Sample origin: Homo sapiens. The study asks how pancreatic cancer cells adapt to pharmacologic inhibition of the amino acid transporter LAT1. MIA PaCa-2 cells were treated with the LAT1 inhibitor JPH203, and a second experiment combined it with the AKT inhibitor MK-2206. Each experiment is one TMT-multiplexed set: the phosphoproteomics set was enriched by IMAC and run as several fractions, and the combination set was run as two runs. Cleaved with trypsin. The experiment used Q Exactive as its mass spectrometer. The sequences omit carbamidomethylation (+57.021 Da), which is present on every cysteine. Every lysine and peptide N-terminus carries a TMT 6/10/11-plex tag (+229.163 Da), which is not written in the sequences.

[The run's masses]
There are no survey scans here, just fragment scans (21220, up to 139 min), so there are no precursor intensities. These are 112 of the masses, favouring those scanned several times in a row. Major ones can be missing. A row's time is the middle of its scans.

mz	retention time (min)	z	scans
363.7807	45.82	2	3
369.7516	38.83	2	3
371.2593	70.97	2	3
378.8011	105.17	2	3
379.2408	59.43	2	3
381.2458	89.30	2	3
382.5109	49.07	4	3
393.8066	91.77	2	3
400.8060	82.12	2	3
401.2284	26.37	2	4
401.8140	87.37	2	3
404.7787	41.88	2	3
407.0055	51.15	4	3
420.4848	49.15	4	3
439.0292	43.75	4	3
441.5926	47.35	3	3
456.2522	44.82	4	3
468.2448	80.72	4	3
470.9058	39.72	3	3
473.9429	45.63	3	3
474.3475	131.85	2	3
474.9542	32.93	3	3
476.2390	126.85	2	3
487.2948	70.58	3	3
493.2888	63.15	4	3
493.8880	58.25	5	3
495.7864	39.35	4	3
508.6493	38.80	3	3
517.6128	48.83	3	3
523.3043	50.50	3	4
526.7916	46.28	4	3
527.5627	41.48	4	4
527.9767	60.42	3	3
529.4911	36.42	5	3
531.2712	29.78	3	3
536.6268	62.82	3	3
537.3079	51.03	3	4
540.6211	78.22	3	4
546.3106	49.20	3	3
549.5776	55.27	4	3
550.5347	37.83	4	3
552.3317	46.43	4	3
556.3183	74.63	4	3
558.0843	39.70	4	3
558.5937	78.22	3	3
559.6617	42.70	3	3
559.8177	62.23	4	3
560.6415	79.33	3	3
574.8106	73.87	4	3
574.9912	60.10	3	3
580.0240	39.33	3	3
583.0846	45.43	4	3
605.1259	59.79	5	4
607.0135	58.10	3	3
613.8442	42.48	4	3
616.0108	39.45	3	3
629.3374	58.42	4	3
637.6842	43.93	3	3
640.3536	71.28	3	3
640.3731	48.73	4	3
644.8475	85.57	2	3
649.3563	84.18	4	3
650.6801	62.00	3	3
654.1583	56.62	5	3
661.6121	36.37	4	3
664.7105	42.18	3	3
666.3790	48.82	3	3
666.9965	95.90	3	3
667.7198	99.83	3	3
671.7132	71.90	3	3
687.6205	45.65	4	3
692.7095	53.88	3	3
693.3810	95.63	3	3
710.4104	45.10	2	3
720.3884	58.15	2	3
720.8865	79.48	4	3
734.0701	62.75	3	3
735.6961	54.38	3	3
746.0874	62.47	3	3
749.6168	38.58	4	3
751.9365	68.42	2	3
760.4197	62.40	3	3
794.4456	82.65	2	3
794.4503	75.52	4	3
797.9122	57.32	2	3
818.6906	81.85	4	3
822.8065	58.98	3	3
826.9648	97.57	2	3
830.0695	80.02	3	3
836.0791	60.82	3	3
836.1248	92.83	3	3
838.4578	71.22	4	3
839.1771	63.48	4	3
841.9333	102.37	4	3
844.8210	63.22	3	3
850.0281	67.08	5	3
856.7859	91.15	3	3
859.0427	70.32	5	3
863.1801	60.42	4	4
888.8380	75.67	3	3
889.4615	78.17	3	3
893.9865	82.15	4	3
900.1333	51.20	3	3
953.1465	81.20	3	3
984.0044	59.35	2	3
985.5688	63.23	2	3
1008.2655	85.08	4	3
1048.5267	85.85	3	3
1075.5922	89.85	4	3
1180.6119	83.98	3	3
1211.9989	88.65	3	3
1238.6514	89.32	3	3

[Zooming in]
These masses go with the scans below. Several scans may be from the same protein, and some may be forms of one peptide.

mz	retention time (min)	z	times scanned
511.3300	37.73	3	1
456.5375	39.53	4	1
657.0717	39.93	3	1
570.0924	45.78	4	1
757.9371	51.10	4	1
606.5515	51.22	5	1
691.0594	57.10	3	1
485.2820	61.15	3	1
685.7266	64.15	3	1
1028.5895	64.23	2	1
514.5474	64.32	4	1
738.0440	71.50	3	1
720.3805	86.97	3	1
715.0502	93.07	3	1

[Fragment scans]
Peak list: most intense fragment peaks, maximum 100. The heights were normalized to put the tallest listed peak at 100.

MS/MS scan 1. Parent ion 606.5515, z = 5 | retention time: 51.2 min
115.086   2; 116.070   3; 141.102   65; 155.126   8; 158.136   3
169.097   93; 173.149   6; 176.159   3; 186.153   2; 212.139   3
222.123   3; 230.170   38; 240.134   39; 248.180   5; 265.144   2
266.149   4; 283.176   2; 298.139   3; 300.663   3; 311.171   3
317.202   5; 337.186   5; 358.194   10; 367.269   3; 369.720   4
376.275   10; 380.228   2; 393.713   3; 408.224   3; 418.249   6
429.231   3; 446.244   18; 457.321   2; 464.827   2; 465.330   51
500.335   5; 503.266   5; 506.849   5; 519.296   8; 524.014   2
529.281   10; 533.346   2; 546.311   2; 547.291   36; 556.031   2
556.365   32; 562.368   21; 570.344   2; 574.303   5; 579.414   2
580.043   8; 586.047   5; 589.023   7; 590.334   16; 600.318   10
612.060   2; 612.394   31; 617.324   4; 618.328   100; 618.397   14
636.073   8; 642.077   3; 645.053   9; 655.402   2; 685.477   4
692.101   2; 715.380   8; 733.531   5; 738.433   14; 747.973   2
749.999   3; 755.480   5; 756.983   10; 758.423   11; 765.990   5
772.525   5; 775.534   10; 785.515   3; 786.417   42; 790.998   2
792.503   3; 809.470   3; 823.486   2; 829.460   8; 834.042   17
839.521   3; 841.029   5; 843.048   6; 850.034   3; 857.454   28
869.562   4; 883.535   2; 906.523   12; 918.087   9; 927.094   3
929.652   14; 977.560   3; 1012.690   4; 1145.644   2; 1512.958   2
Top candidate: SETAPAAPAAPAPAEKT[Phospho]PVKK, 99%
Annotation:
* 141.102 = int. AP-CO
* 169.097 = int. AP
* 230.170 = intact tag
* 240.134 = int. APA
* 266.149 = int. PAP
* 298.139 = int. PAE
* 311.171 = int. APAA
* 317.202 = b1
* 337.186 = int. PAAP
* 367.269 = y2++
* 376.275 = y1
* 408.224 = int. PAAPA
* 418.249 = a2
* 446.244 = b2
* 465.330 = y4++
* 506.849 = y5-H3PO4++
* 519.296 = a3
* 529.281 = b3-H2O
* 547.291 = b3
* 589.023 = y9+++
* 590.334 = a4
* 600.318 = b4-H2O
* 618.328 = b4
* 645.053 = y11+++
* 685.477 = y6-H3PO4++
* 715.380 = b5
* 733.531 = y2
* 749.999 = y7-H3PO4++
* 758.423 = a6
* 785.515 = y8-H3PO4++
* 786.417 = b6
* 823.486 = int. PAPAEK
* 829.460 = a7
* 834.042 = y9-H3PO4++
* 857.454 = b7
* 869.562 = y10-H3PO4++
* 918.087 = y11-H3PO4++
* 929.652 = y4
* 1012.690 = y5-H3PO4

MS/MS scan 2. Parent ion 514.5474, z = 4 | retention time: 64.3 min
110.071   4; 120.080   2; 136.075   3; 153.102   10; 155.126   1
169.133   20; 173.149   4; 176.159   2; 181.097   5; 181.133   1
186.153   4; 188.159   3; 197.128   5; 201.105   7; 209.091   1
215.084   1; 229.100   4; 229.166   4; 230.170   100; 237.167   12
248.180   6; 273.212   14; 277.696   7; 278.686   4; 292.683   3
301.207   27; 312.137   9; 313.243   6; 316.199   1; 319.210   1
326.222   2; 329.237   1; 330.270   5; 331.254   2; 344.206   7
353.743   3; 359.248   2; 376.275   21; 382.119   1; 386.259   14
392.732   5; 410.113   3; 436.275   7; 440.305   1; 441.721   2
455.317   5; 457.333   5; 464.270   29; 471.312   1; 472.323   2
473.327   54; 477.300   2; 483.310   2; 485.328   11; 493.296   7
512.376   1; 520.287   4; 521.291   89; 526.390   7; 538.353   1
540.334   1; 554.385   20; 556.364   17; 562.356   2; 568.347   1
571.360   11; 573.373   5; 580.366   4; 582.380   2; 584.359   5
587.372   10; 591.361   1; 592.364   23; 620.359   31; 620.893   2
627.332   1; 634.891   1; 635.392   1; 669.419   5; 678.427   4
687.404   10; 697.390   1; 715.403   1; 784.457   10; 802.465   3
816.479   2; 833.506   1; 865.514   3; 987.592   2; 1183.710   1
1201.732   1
Top candidate: AYGVPVKPMT[Phospho]PK, 99%
Annotation:
* 136.075 = immonium Y
* 169.133 = int. VP-CO
* 197.128 = int. VP
* 201.105 = int. PM-CO
* 229.100 = int. PM
* 230.170 = intact tag
* 237.167 = y2++
* 273.212 = a1
* 278.686 = y3-H3PO4++
* 301.207 = b1
* 344.206 = y4-H3PO4++
* 359.248 = y1-NH3
* 376.275 = y1
* 392.732 = y5-H3PO4++
* 410.113 = int. PMT[Phospho]
* 436.275 = a2
* 441.721 = y5++
* 455.317 = y2-H2O
* 457.333 = int. VK
* 464.270 = b2
* 473.327 = y2
* 493.296 = a3
* 521.291 = b3
* 554.385 = int. PVK
* 556.364 = y3-H3PO4
* 571.360 = y6-H3PO4++
* 587.372 = b7++
* 592.364 = a4
* 620.359 = b4
* 620.893 = y7-H3PO4++
* 669.419 = y8-H3PO4++
* 687.404 = y4-H3PO4
* 784.457 = y5-H3PO4
* 816.479 = b6

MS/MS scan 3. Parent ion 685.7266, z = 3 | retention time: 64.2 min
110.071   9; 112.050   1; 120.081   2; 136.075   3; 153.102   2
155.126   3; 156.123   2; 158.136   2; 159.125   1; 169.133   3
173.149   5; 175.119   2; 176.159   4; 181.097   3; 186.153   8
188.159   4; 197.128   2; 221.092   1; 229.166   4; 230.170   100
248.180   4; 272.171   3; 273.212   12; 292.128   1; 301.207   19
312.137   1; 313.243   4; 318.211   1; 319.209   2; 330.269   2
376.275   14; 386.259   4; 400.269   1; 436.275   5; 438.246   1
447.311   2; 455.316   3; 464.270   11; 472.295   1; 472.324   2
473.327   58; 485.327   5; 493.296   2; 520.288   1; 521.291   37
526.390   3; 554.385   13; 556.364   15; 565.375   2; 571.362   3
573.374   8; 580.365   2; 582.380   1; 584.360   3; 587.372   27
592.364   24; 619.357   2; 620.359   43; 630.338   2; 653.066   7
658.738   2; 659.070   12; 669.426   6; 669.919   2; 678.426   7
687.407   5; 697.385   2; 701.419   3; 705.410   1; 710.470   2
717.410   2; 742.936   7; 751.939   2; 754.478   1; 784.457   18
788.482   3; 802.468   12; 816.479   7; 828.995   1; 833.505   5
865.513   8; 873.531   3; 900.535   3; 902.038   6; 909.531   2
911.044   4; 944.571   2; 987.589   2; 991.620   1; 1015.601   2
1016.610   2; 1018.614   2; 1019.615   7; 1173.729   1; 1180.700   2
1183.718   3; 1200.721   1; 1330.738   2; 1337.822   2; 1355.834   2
The same neutral mass as scan 2, in a different charge state and at about the same time. Shared peaks include that scan's b1, b2, b3, b4, b6, b7++, y1 and y2.
Top candidate: AYGVPVKPMT[Phospho]PK, 99%
Annotation:
* 136.075 = immonium Y
* 169.133 = int. VP-CO
* 197.128 = int. VP
* 221.092 = int. YG
* 230.170 = intact tag
* 273.212 = a1
* 301.207 = b1
* 376.275 = y1
* 436.275 = a2
* 455.316 = y2-H2O
* 464.270 = b2
* 473.327 = y2
* 493.296 = a3
* 521.291 = b3
* 554.385 = int. PVK
* 556.364 = y3-H3PO4
* 571.362 = y6-H3PO4++
* 587.372 = b7++
* 592.364 = a4
* 620.359 = b4
* 653.066 = prec-H3PO4+++
* 669.426 = y8-H3PO4++
* 687.407 = y4-H3PO4
* 701.419 = b9++
* 717.410 = b5
* 742.936 = b10-H3PO4++
* 784.457 = y5-H3PO4
* 788.482 = a6
* 816.479 = b6
* 828.995 = y11-H3PO4++
* 1173.729 = b7

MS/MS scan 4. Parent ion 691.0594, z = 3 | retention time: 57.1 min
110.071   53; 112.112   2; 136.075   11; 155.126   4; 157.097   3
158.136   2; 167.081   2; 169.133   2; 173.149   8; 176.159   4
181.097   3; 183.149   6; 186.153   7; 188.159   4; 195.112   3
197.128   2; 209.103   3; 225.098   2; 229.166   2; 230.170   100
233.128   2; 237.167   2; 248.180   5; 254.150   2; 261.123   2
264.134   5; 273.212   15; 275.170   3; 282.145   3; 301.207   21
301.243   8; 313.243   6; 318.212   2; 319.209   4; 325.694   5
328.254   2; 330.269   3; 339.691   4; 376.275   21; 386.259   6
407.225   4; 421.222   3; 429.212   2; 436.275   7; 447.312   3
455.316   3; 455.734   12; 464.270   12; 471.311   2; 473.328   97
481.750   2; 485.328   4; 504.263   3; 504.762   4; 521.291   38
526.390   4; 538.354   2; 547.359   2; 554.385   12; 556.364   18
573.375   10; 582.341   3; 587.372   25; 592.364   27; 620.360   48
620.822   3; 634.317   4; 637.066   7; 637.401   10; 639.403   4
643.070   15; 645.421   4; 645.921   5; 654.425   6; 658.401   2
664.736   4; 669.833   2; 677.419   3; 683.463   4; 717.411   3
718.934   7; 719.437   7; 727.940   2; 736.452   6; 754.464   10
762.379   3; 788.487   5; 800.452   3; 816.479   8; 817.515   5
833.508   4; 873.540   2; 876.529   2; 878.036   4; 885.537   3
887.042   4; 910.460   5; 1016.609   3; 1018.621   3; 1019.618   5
Relative to scan 2, the neutral mass is about 16.00 Da heavier. Shared peaks include that scan's b2, b3, b4, b6, b7++, y1, y2 and y2++.
Top candidate: AYGVPVKPM[Oxidation]T[Phospho]PK, 99%
Annotation:
* 136.075 = immonium Y
* 230.170 = intact tag
* 237.167 = y2++
* 254.150 = int. GVP
* 273.212 = a1
* 301.207 = b1
* 376.275 = y1
* 436.275 = a2
* 455.316 = y2-H2O
* 464.270 = b2
* 473.328 = y2
* 521.291 = b3
* 554.385 = int. PVK
* 556.364 = y3-H3PO4
* 587.372 = b7++
* 592.364 = a4
* 620.360 = b4
* 658.401 = prec-H3PO4+++
* 677.419 = y8-H3PO4++
* 717.411 = b5
* 788.487 = a6
* 800.452 = y5-H3PO4
* 816.479 = b6

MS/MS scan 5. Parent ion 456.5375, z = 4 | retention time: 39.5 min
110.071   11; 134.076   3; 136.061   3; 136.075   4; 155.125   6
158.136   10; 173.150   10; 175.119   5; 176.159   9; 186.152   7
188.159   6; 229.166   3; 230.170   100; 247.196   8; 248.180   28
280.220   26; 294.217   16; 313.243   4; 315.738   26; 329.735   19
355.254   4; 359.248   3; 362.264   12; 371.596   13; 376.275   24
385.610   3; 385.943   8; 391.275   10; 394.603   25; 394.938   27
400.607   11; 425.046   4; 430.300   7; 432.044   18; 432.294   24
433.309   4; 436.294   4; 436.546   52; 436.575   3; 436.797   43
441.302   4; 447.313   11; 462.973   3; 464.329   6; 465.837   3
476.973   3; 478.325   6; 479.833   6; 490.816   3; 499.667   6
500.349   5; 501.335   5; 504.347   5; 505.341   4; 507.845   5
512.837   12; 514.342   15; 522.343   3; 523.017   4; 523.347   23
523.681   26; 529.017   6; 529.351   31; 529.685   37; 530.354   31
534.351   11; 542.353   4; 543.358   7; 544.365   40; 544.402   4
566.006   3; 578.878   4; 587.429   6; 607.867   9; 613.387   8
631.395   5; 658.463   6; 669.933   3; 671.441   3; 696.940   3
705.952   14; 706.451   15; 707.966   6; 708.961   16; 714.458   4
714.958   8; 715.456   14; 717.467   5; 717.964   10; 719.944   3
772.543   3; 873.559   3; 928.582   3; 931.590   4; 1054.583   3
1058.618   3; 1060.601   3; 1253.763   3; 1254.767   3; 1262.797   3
Top candidate: KAPKS[Phospho]PAK, 98%
Annotation:
* 230.170 = intact tag
* 294.217 = b1++
* 329.735 = b2++
* 359.248 = y1-NH3
* 371.596 = b4+++
* 376.275 = y1
* 432.044 = prec-H3PO4++++
* 432.294 = prec-H3PO4++++ isotope
* 447.313 = y2
* 534.351 = y6-H3PO4++
* 544.365 = y3
* 587.429 = b1
* 613.387 = y4-H3PO4
* 658.463 = b2

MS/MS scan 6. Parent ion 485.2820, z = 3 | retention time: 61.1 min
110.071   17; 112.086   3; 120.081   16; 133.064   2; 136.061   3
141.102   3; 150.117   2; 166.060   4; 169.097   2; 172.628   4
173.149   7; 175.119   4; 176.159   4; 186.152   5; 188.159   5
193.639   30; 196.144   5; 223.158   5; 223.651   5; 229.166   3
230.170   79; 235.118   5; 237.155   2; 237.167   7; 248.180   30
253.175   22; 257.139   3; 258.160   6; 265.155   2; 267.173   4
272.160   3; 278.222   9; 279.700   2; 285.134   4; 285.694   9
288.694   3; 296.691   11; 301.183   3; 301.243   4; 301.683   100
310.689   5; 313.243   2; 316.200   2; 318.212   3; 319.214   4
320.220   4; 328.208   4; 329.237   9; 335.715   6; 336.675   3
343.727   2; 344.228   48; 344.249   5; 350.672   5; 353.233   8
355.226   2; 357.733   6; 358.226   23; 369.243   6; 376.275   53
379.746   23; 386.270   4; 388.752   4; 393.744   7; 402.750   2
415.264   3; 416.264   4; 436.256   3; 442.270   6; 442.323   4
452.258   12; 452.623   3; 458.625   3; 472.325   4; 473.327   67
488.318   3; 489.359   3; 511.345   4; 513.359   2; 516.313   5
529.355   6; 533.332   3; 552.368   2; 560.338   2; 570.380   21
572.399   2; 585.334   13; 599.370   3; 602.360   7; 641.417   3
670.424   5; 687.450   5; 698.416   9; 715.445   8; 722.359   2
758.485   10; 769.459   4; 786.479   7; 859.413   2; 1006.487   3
Top candidate: RFS[Phospho]LAPPK, 99%
Annotation:
* 112.086 = immonium R-NH3
* 120.081 = immonium F
* 141.102 = int. AP-CO
* 169.097 = int. AP
* 193.639 = b1++
* 230.170 = intact tag
* 237.167 = y2++
* 267.173 = b2++
* 285.694 = y3++
* 301.683 = b3-H3PO4++
* 350.672 = b3++
* 358.226 = b4-H3PO4++
* 369.243 = y5-NH3++
* 376.275 = y1
* 386.270 = b1
* 393.744 = b5-H3PO4++
* 442.270 = b6-H3PO4++
* 452.623 = prec-H3PO4+++
* 473.327 = y2
* 516.313 = b2-NH3
* 552.368 = y3-H2O
* 570.380 = y3
* 602.360 = b3-H3PO4
* 641.417 = y4
* 715.445 = b4-H3PO4
* 786.479 = b5-H3PO4

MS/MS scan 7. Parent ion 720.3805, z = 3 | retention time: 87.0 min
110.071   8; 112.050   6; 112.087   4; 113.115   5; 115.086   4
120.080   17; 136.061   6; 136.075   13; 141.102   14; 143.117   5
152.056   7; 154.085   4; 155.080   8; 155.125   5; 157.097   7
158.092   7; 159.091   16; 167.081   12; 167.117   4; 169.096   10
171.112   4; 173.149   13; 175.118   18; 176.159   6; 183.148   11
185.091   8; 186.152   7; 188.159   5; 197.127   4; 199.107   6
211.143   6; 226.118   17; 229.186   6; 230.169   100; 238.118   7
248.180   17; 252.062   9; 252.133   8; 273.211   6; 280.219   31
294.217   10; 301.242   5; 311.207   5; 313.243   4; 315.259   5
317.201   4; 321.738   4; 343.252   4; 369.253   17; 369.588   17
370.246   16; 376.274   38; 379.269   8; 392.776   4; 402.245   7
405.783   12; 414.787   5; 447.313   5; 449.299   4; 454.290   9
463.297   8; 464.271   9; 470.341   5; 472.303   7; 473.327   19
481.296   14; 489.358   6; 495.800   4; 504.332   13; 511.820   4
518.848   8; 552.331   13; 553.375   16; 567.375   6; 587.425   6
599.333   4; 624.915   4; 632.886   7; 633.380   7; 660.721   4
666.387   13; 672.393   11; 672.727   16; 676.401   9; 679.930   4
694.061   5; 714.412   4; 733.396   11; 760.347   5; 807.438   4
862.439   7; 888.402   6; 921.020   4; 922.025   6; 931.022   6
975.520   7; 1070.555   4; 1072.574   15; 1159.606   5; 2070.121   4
Top candidate: KM[Oxidation]S[Phospho]VSPLESWLTAR, 90%
Annotation:
* 112.087 = immonium R-NH3
* 158.092 = y1-NH3
* 159.091 = immonium W
* 175.118 = y1
* 230.169 = intact tag
* 294.217 = b1++
* 402.245 = b3-H3PO4++
* 587.425 = b1
* 733.396 = y6
* 862.439 = y7
* 975.520 = y8
* 1072.574 = y9
* 1159.606 = y10

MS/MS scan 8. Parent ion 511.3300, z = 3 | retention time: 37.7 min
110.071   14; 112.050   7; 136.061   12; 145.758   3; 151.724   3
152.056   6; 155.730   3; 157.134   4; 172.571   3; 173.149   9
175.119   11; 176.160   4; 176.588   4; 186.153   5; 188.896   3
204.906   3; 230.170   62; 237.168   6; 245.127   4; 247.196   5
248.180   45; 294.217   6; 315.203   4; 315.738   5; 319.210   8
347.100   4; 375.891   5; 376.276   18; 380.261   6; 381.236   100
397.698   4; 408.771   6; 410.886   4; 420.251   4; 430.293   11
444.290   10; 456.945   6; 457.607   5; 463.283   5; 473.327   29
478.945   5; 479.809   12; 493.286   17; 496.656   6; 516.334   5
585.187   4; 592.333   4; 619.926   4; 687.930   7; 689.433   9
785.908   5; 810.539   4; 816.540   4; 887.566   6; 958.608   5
Top candidate: KATGAATPK, 99%
Annotation:
* 230.170 = intact tag
* 237.168 = y2++
* 294.217 = b1++
* 376.276 = y1
* 380.261 = b3++
* 408.771 = b4++
* 444.290 = b5++
* 473.327 = y2
* 479.809 = b6++
* 816.540 = b4
* 887.566 = b5
* 958.608 = b6

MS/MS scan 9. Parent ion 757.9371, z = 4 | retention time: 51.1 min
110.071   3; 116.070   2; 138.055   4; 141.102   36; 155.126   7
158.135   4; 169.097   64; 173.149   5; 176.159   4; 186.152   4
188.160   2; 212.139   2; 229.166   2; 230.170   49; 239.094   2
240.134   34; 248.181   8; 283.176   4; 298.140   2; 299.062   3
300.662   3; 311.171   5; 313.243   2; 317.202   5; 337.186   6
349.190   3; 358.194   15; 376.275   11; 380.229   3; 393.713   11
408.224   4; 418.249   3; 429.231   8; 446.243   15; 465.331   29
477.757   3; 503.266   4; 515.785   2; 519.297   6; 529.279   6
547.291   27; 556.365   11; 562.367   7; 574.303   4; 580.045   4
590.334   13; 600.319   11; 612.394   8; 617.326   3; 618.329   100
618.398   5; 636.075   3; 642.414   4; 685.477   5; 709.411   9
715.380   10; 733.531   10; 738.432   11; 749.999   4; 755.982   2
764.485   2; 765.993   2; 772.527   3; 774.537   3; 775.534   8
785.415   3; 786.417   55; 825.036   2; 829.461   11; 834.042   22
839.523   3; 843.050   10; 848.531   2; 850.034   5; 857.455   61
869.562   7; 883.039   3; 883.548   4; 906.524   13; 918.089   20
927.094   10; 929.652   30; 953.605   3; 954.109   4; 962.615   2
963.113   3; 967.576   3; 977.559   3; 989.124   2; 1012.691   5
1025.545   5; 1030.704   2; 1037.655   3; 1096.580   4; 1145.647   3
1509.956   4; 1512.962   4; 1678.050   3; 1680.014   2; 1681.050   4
Same neutral mass as scan 1, at another charge and at about the same time. Recurring here: that scan's b4, b5, b6, b7, y1, y2, y4 and y4++.
Top candidate: SETAPAAPAAPAPAEKT[Phospho]PVKK, 99%
Annotation:
* 141.102 = int. AP-CO
* 169.097 = int. AP
* 230.170 = intact tag
* 240.134 = int. APA
* 298.140 = int. PAE
* 311.171 = int. APAA
* 317.202 = b1
* 337.186 = int. PAAP
* 376.275 = y1
* 408.224 = int. PAAPA
* 418.249 = a2
* 446.243 = b2
* 465.331 = y4++
* 519.297 = a3
* 529.279 = b3-H2O
* 547.291 = b3
* 590.334 = a4
* 600.319 = b4-H2O
* 618.329 = b4
* 685.477 = y6-H3PO4++
* 715.380 = b5
* 733.531 = y2
* 749.999 = y7-H3PO4++
* 786.417 = b6
* 829.461 = a7
* 834.042 = y9-H3PO4++
* 857.455 = b7
* 869.562 = y10-H3PO4++
* 883.039 = y9++
* 883.548 = y9++ isotope
* 918.089 = y11-H3PO4++
* 929.652 = y4
* 953.605 = y12-H3PO4++
* 954.109 = y12-H3PO4++ isotope
* 989.124 = y13-H3PO4++
* 1012.691 = y5-H3PO4
* 1025.545 = b9
* 1037.655 = y14-H3PO4++
* 1096.580 = b10

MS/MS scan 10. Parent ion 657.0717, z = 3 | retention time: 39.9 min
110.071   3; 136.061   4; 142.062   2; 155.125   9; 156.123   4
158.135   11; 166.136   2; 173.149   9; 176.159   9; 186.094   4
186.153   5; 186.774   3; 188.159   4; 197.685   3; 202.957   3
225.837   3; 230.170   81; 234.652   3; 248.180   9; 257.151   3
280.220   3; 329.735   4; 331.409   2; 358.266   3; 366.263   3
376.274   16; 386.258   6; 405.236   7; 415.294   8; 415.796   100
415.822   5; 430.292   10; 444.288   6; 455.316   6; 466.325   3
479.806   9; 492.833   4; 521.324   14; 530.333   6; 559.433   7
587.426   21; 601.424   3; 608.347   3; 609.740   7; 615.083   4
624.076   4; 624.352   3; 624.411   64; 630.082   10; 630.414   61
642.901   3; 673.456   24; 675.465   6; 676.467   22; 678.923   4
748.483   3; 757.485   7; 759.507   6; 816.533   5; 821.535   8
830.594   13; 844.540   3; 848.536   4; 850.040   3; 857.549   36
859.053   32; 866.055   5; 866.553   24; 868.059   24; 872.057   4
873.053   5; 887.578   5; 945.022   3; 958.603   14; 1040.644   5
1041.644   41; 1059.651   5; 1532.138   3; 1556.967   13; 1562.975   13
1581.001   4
Relative to scan 8, the neutral mass is about 437.23 Da heavier. The peaks in common include scan 8's b4, b5++, b6, b6++ and y1.
Top candidate: KATGAAT[Phospho]PKK, 99%
Annotation:
* 230.170 = intact tag
* 329.735 = b2++
* 358.266 = y1-H2O
* 376.274 = y1
* 415.796 = y3++
* 444.288 = b5++
* 479.806 = b6++
* 492.833 = y5-H3PO4++
* 521.324 = b7-H3PO4++
* 559.433 = a1
* 587.426 = b1
* 624.411 = prec-H3PO4+++
* 642.901 = y9-H3PO4++
* 748.483 = b9-H3PO4++
* 759.507 = b3
* 816.533 = b4
* 958.603 = b6
* 1041.644 = b7-H3PO4

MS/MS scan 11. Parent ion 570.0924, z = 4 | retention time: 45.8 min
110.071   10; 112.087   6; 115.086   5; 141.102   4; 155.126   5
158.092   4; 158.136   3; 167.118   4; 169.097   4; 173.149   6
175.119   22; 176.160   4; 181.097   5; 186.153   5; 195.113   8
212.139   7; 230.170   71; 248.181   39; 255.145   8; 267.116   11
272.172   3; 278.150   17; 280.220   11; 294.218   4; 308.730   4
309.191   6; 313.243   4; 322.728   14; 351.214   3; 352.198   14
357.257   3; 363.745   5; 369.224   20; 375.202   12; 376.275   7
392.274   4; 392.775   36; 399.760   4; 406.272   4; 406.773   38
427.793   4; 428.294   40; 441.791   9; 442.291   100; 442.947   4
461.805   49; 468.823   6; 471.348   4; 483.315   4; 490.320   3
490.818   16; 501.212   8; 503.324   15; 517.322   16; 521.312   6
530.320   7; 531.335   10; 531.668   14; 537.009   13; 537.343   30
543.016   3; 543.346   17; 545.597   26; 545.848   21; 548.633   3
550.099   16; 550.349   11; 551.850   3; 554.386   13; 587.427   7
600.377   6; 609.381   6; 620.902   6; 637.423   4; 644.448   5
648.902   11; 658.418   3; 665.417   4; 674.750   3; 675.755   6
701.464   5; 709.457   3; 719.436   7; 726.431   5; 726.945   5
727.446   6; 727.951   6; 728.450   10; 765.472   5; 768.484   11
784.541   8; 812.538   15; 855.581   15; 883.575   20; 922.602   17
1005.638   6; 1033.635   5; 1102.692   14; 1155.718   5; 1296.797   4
Top candidate: KGPAAPPPT[Phospho]PVKPPR, 99%
Annotation:
* 112.087 = immonium R-NH3
* 158.092 = y1-NH3
* 175.119 = y1
* 230.170 = intact tag
* 255.145 = y2-NH3
* 272.172 = y2
* 294.218 = b1++
* 322.728 = b2++
* 351.214 = y3-H2O
* 352.198 = y3-NH3
* 363.745 = y4++
* 369.224 = y3
* 406.773 = b4++
* 442.291 = b5++
* 461.805 = y6++
* 490.818 = b6++
* 503.324 = y7-H3PO4++
* 545.597 = prec-H3PO4++++
* 545.848 = prec-H3PO4++++ isotope
* 551.850 = y8-H3PO4++
* 554.386 = int. PVK
* 587.427 = b1
* 600.377 = y9-H3PO4++
* 644.448 = b2
* 648.902 = y10-H3PO4++
* 709.457 = y4-NH3
* 727.446 = b11-H3PO4++
* 727.951 = b11-H3PO4++ isotope
* 728.450 = b11-H3PO4++ 2nd isotope
* 784.541 = a4
* 812.538 = b4
* 855.581 = a5
* 883.575 = b5
* 922.602 = y6
* 1005.638 = y7-H3PO4
* 1102.692 = y8-H3PO4
* 1296.797 = y10-H3PO4

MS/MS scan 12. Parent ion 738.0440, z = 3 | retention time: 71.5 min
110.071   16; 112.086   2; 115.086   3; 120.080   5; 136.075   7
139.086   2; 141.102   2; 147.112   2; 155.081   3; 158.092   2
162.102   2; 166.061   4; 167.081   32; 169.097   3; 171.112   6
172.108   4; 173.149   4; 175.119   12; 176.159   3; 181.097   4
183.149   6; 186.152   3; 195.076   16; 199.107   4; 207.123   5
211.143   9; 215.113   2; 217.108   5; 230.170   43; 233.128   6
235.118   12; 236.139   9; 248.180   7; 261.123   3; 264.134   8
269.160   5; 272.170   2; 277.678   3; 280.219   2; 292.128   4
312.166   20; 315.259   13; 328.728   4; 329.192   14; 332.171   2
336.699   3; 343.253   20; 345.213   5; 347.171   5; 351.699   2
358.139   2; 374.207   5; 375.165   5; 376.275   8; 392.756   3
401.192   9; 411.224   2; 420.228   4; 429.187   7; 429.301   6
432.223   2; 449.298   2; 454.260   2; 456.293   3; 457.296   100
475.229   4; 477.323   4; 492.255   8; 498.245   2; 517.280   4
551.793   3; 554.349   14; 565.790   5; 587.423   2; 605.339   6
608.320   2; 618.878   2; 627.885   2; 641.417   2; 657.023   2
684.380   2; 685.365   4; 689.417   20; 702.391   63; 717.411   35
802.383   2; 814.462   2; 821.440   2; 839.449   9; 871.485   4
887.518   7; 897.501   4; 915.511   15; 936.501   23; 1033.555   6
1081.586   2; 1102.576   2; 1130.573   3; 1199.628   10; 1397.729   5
Top candidate: LNPYPTPS[Phospho]PPHPLYPGR, 99%
Annotation:
* 110.071 = immonium H
* 112.086 = immonium R-NH3
* 136.075 = immonium Y
* 155.081 = int. PG
* 158.092 = y1-NH3
* 171.112 = int. PT-CO
* 175.119 = y1
* 181.097 = int. PT-H2O
* 183.149 = int. PL-CO
* 199.107 = int. PT
* 207.123 = int. PH-CO
* 211.143 = int. PL
* 215.113 = y2-NH3
* 230.170 = intact tag
* 233.128 = int. PY-CO
* 235.118 = int. PH
* 261.123 = int. PY
* 312.166 = y3-NH3
* 315.259 = a1
* 329.192 = y3
* 332.171 = int. PPH
* 343.253 = b1
* 351.699 = y6++
* 374.207 = int. PLY
* 375.165 = int. NPY
* 420.228 = y7++
* 429.301 = a2
* 457.296 = b2
* 475.229 = y4-NH3
* 492.255 = y4
* 517.280 = y9++
* 551.793 = y10-H3PO4++
* 554.349 = b3
* 605.339 = y5
* 608.320 = int. PHPLY
* 685.365 = y6-NH3
* 689.417 = a4
* 702.391 = y6
* 717.411 = b4
* 814.462 = b5
* 839.449 = y7
* 887.518 = a6
* 897.501 = b6-H2O
* 915.511 = b6
* 936.501 = y8
* 1033.555 = y9
* 1081.586 = b8-H3PO4
* 1102.576 = y10-H3PO4
* 1199.628 = y11-H3PO4
* 1397.729 = y13-H3PO4

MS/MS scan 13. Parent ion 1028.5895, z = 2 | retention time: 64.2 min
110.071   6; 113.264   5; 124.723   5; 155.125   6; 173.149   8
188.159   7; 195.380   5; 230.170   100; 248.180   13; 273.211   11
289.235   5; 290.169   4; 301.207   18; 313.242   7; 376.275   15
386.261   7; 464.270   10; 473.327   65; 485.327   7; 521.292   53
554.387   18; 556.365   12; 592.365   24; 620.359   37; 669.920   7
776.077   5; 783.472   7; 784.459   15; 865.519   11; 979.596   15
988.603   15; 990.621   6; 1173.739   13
Top candidate: AYGVPVKPMT[Phospho]PK picked at isotope +1, 99%
Annotation:
* 230.170 = intact tag
* 273.211 = a1
* 301.207 = b1
* 376.275 = y1
* 464.270 = b2
* 473.327 = y2
* 521.292 = b3
* 554.387 = int. PVK
* 556.365 = y3-H3PO4
* 592.365 = a4
* 620.359 = b4
* 784.459 = y5-H3PO4
* 1173.739 = b7

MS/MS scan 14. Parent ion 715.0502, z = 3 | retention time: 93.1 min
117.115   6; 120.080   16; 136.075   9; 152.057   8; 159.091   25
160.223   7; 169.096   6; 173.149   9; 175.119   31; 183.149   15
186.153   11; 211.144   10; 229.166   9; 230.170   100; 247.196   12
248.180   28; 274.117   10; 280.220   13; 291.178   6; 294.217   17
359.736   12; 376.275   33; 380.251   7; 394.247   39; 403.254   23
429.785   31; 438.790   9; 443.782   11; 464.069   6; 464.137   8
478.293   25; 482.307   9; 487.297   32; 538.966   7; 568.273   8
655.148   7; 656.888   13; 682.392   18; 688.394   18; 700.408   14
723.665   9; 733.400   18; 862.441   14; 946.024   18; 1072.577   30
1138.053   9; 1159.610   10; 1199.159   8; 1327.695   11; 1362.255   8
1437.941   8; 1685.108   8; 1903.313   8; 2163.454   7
Relative to scan 7, the neutral mass is about 15.99 Da lighter. Shared peaks include scan 7's b1++, y1, y6, y7, y9 and y10.
Top candidate: KMS[Phospho]VSPLESWLTAR, 90%; KMSVS[Phospho]PLESWLTAR, 5%
Annotation for the first candidate:
* 159.091 = immonium W
* 175.119 = y1
* 230.170 = intact tag
* 294.217 = b1++
* 359.736 = b2++
* 394.247 = b3-H3PO4++
* 443.782 = b4-H3PO4++
* 487.297 = b5-H3PO4++
* 656.888 = b8-H3PO4++
* 682.392 = prec-H3PO4+++
* 700.408 = b9-H3PO4++
* 733.400 = y6
* 862.441 = y7
* 1072.577 = y9
* 1159.610 = y10
* 1327.695 = y12-H3PO4

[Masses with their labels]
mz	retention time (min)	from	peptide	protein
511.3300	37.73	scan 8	KATGAATPK	H1-4
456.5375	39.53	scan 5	KAPKS[Phospho]PAK	H1-4
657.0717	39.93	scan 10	KATGAAT[Phospho]PKK	H1-4
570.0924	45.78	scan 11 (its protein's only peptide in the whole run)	KGPAAPPPT[Phospho]PVKPPR	CAVIN3 (rests on one peptide)
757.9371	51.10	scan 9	SETAPAAPAAPAPAEKT[Phospho]PVKK	H1-4
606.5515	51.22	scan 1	SETAPAAPAAPAPAEKT[Phospho]PVKK	H1-4
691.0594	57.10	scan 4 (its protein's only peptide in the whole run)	AYGVPVKPM[Oxidation]T[Phospho]PK	CDK10 (rests on one peptide)
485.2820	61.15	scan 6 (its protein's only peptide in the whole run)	RFS[Phospho]LAPPK	CCDC88C (rests on one peptide)
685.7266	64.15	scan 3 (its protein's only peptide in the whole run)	AYGVPVKPMT[Phospho]PK	CDK10 (rests on one peptide)
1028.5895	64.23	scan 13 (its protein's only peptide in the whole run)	AYGVPVKPMT[Phospho]PK picked at isotope +1	CDK10 (rests on one peptide)
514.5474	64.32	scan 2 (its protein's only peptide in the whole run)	AYGVPVKPMT[Phospho]PK	CDK10 (rests on one peptide)
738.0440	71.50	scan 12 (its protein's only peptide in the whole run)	LNPYPTPS[Phospho]PPHPLYPGR	TJAP1 (rests on one peptide)
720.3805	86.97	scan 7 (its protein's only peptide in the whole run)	KM[Oxidation]S[Phospho]VSPLESWLTAR	AURKAIP1 (rests on one peptide)
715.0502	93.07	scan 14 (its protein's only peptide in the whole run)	KMS[Phospho]VSPLESWLTAR (site uncertain)	AURKAIP1 (rests on one peptide)

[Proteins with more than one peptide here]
- Scans 1, 5, 8, 9 and 10: 4 peptides of Histone H1.4 (H1-4, P10412). These scans cover residues 2-22, 140-149 and 183-190 of its 219 residues.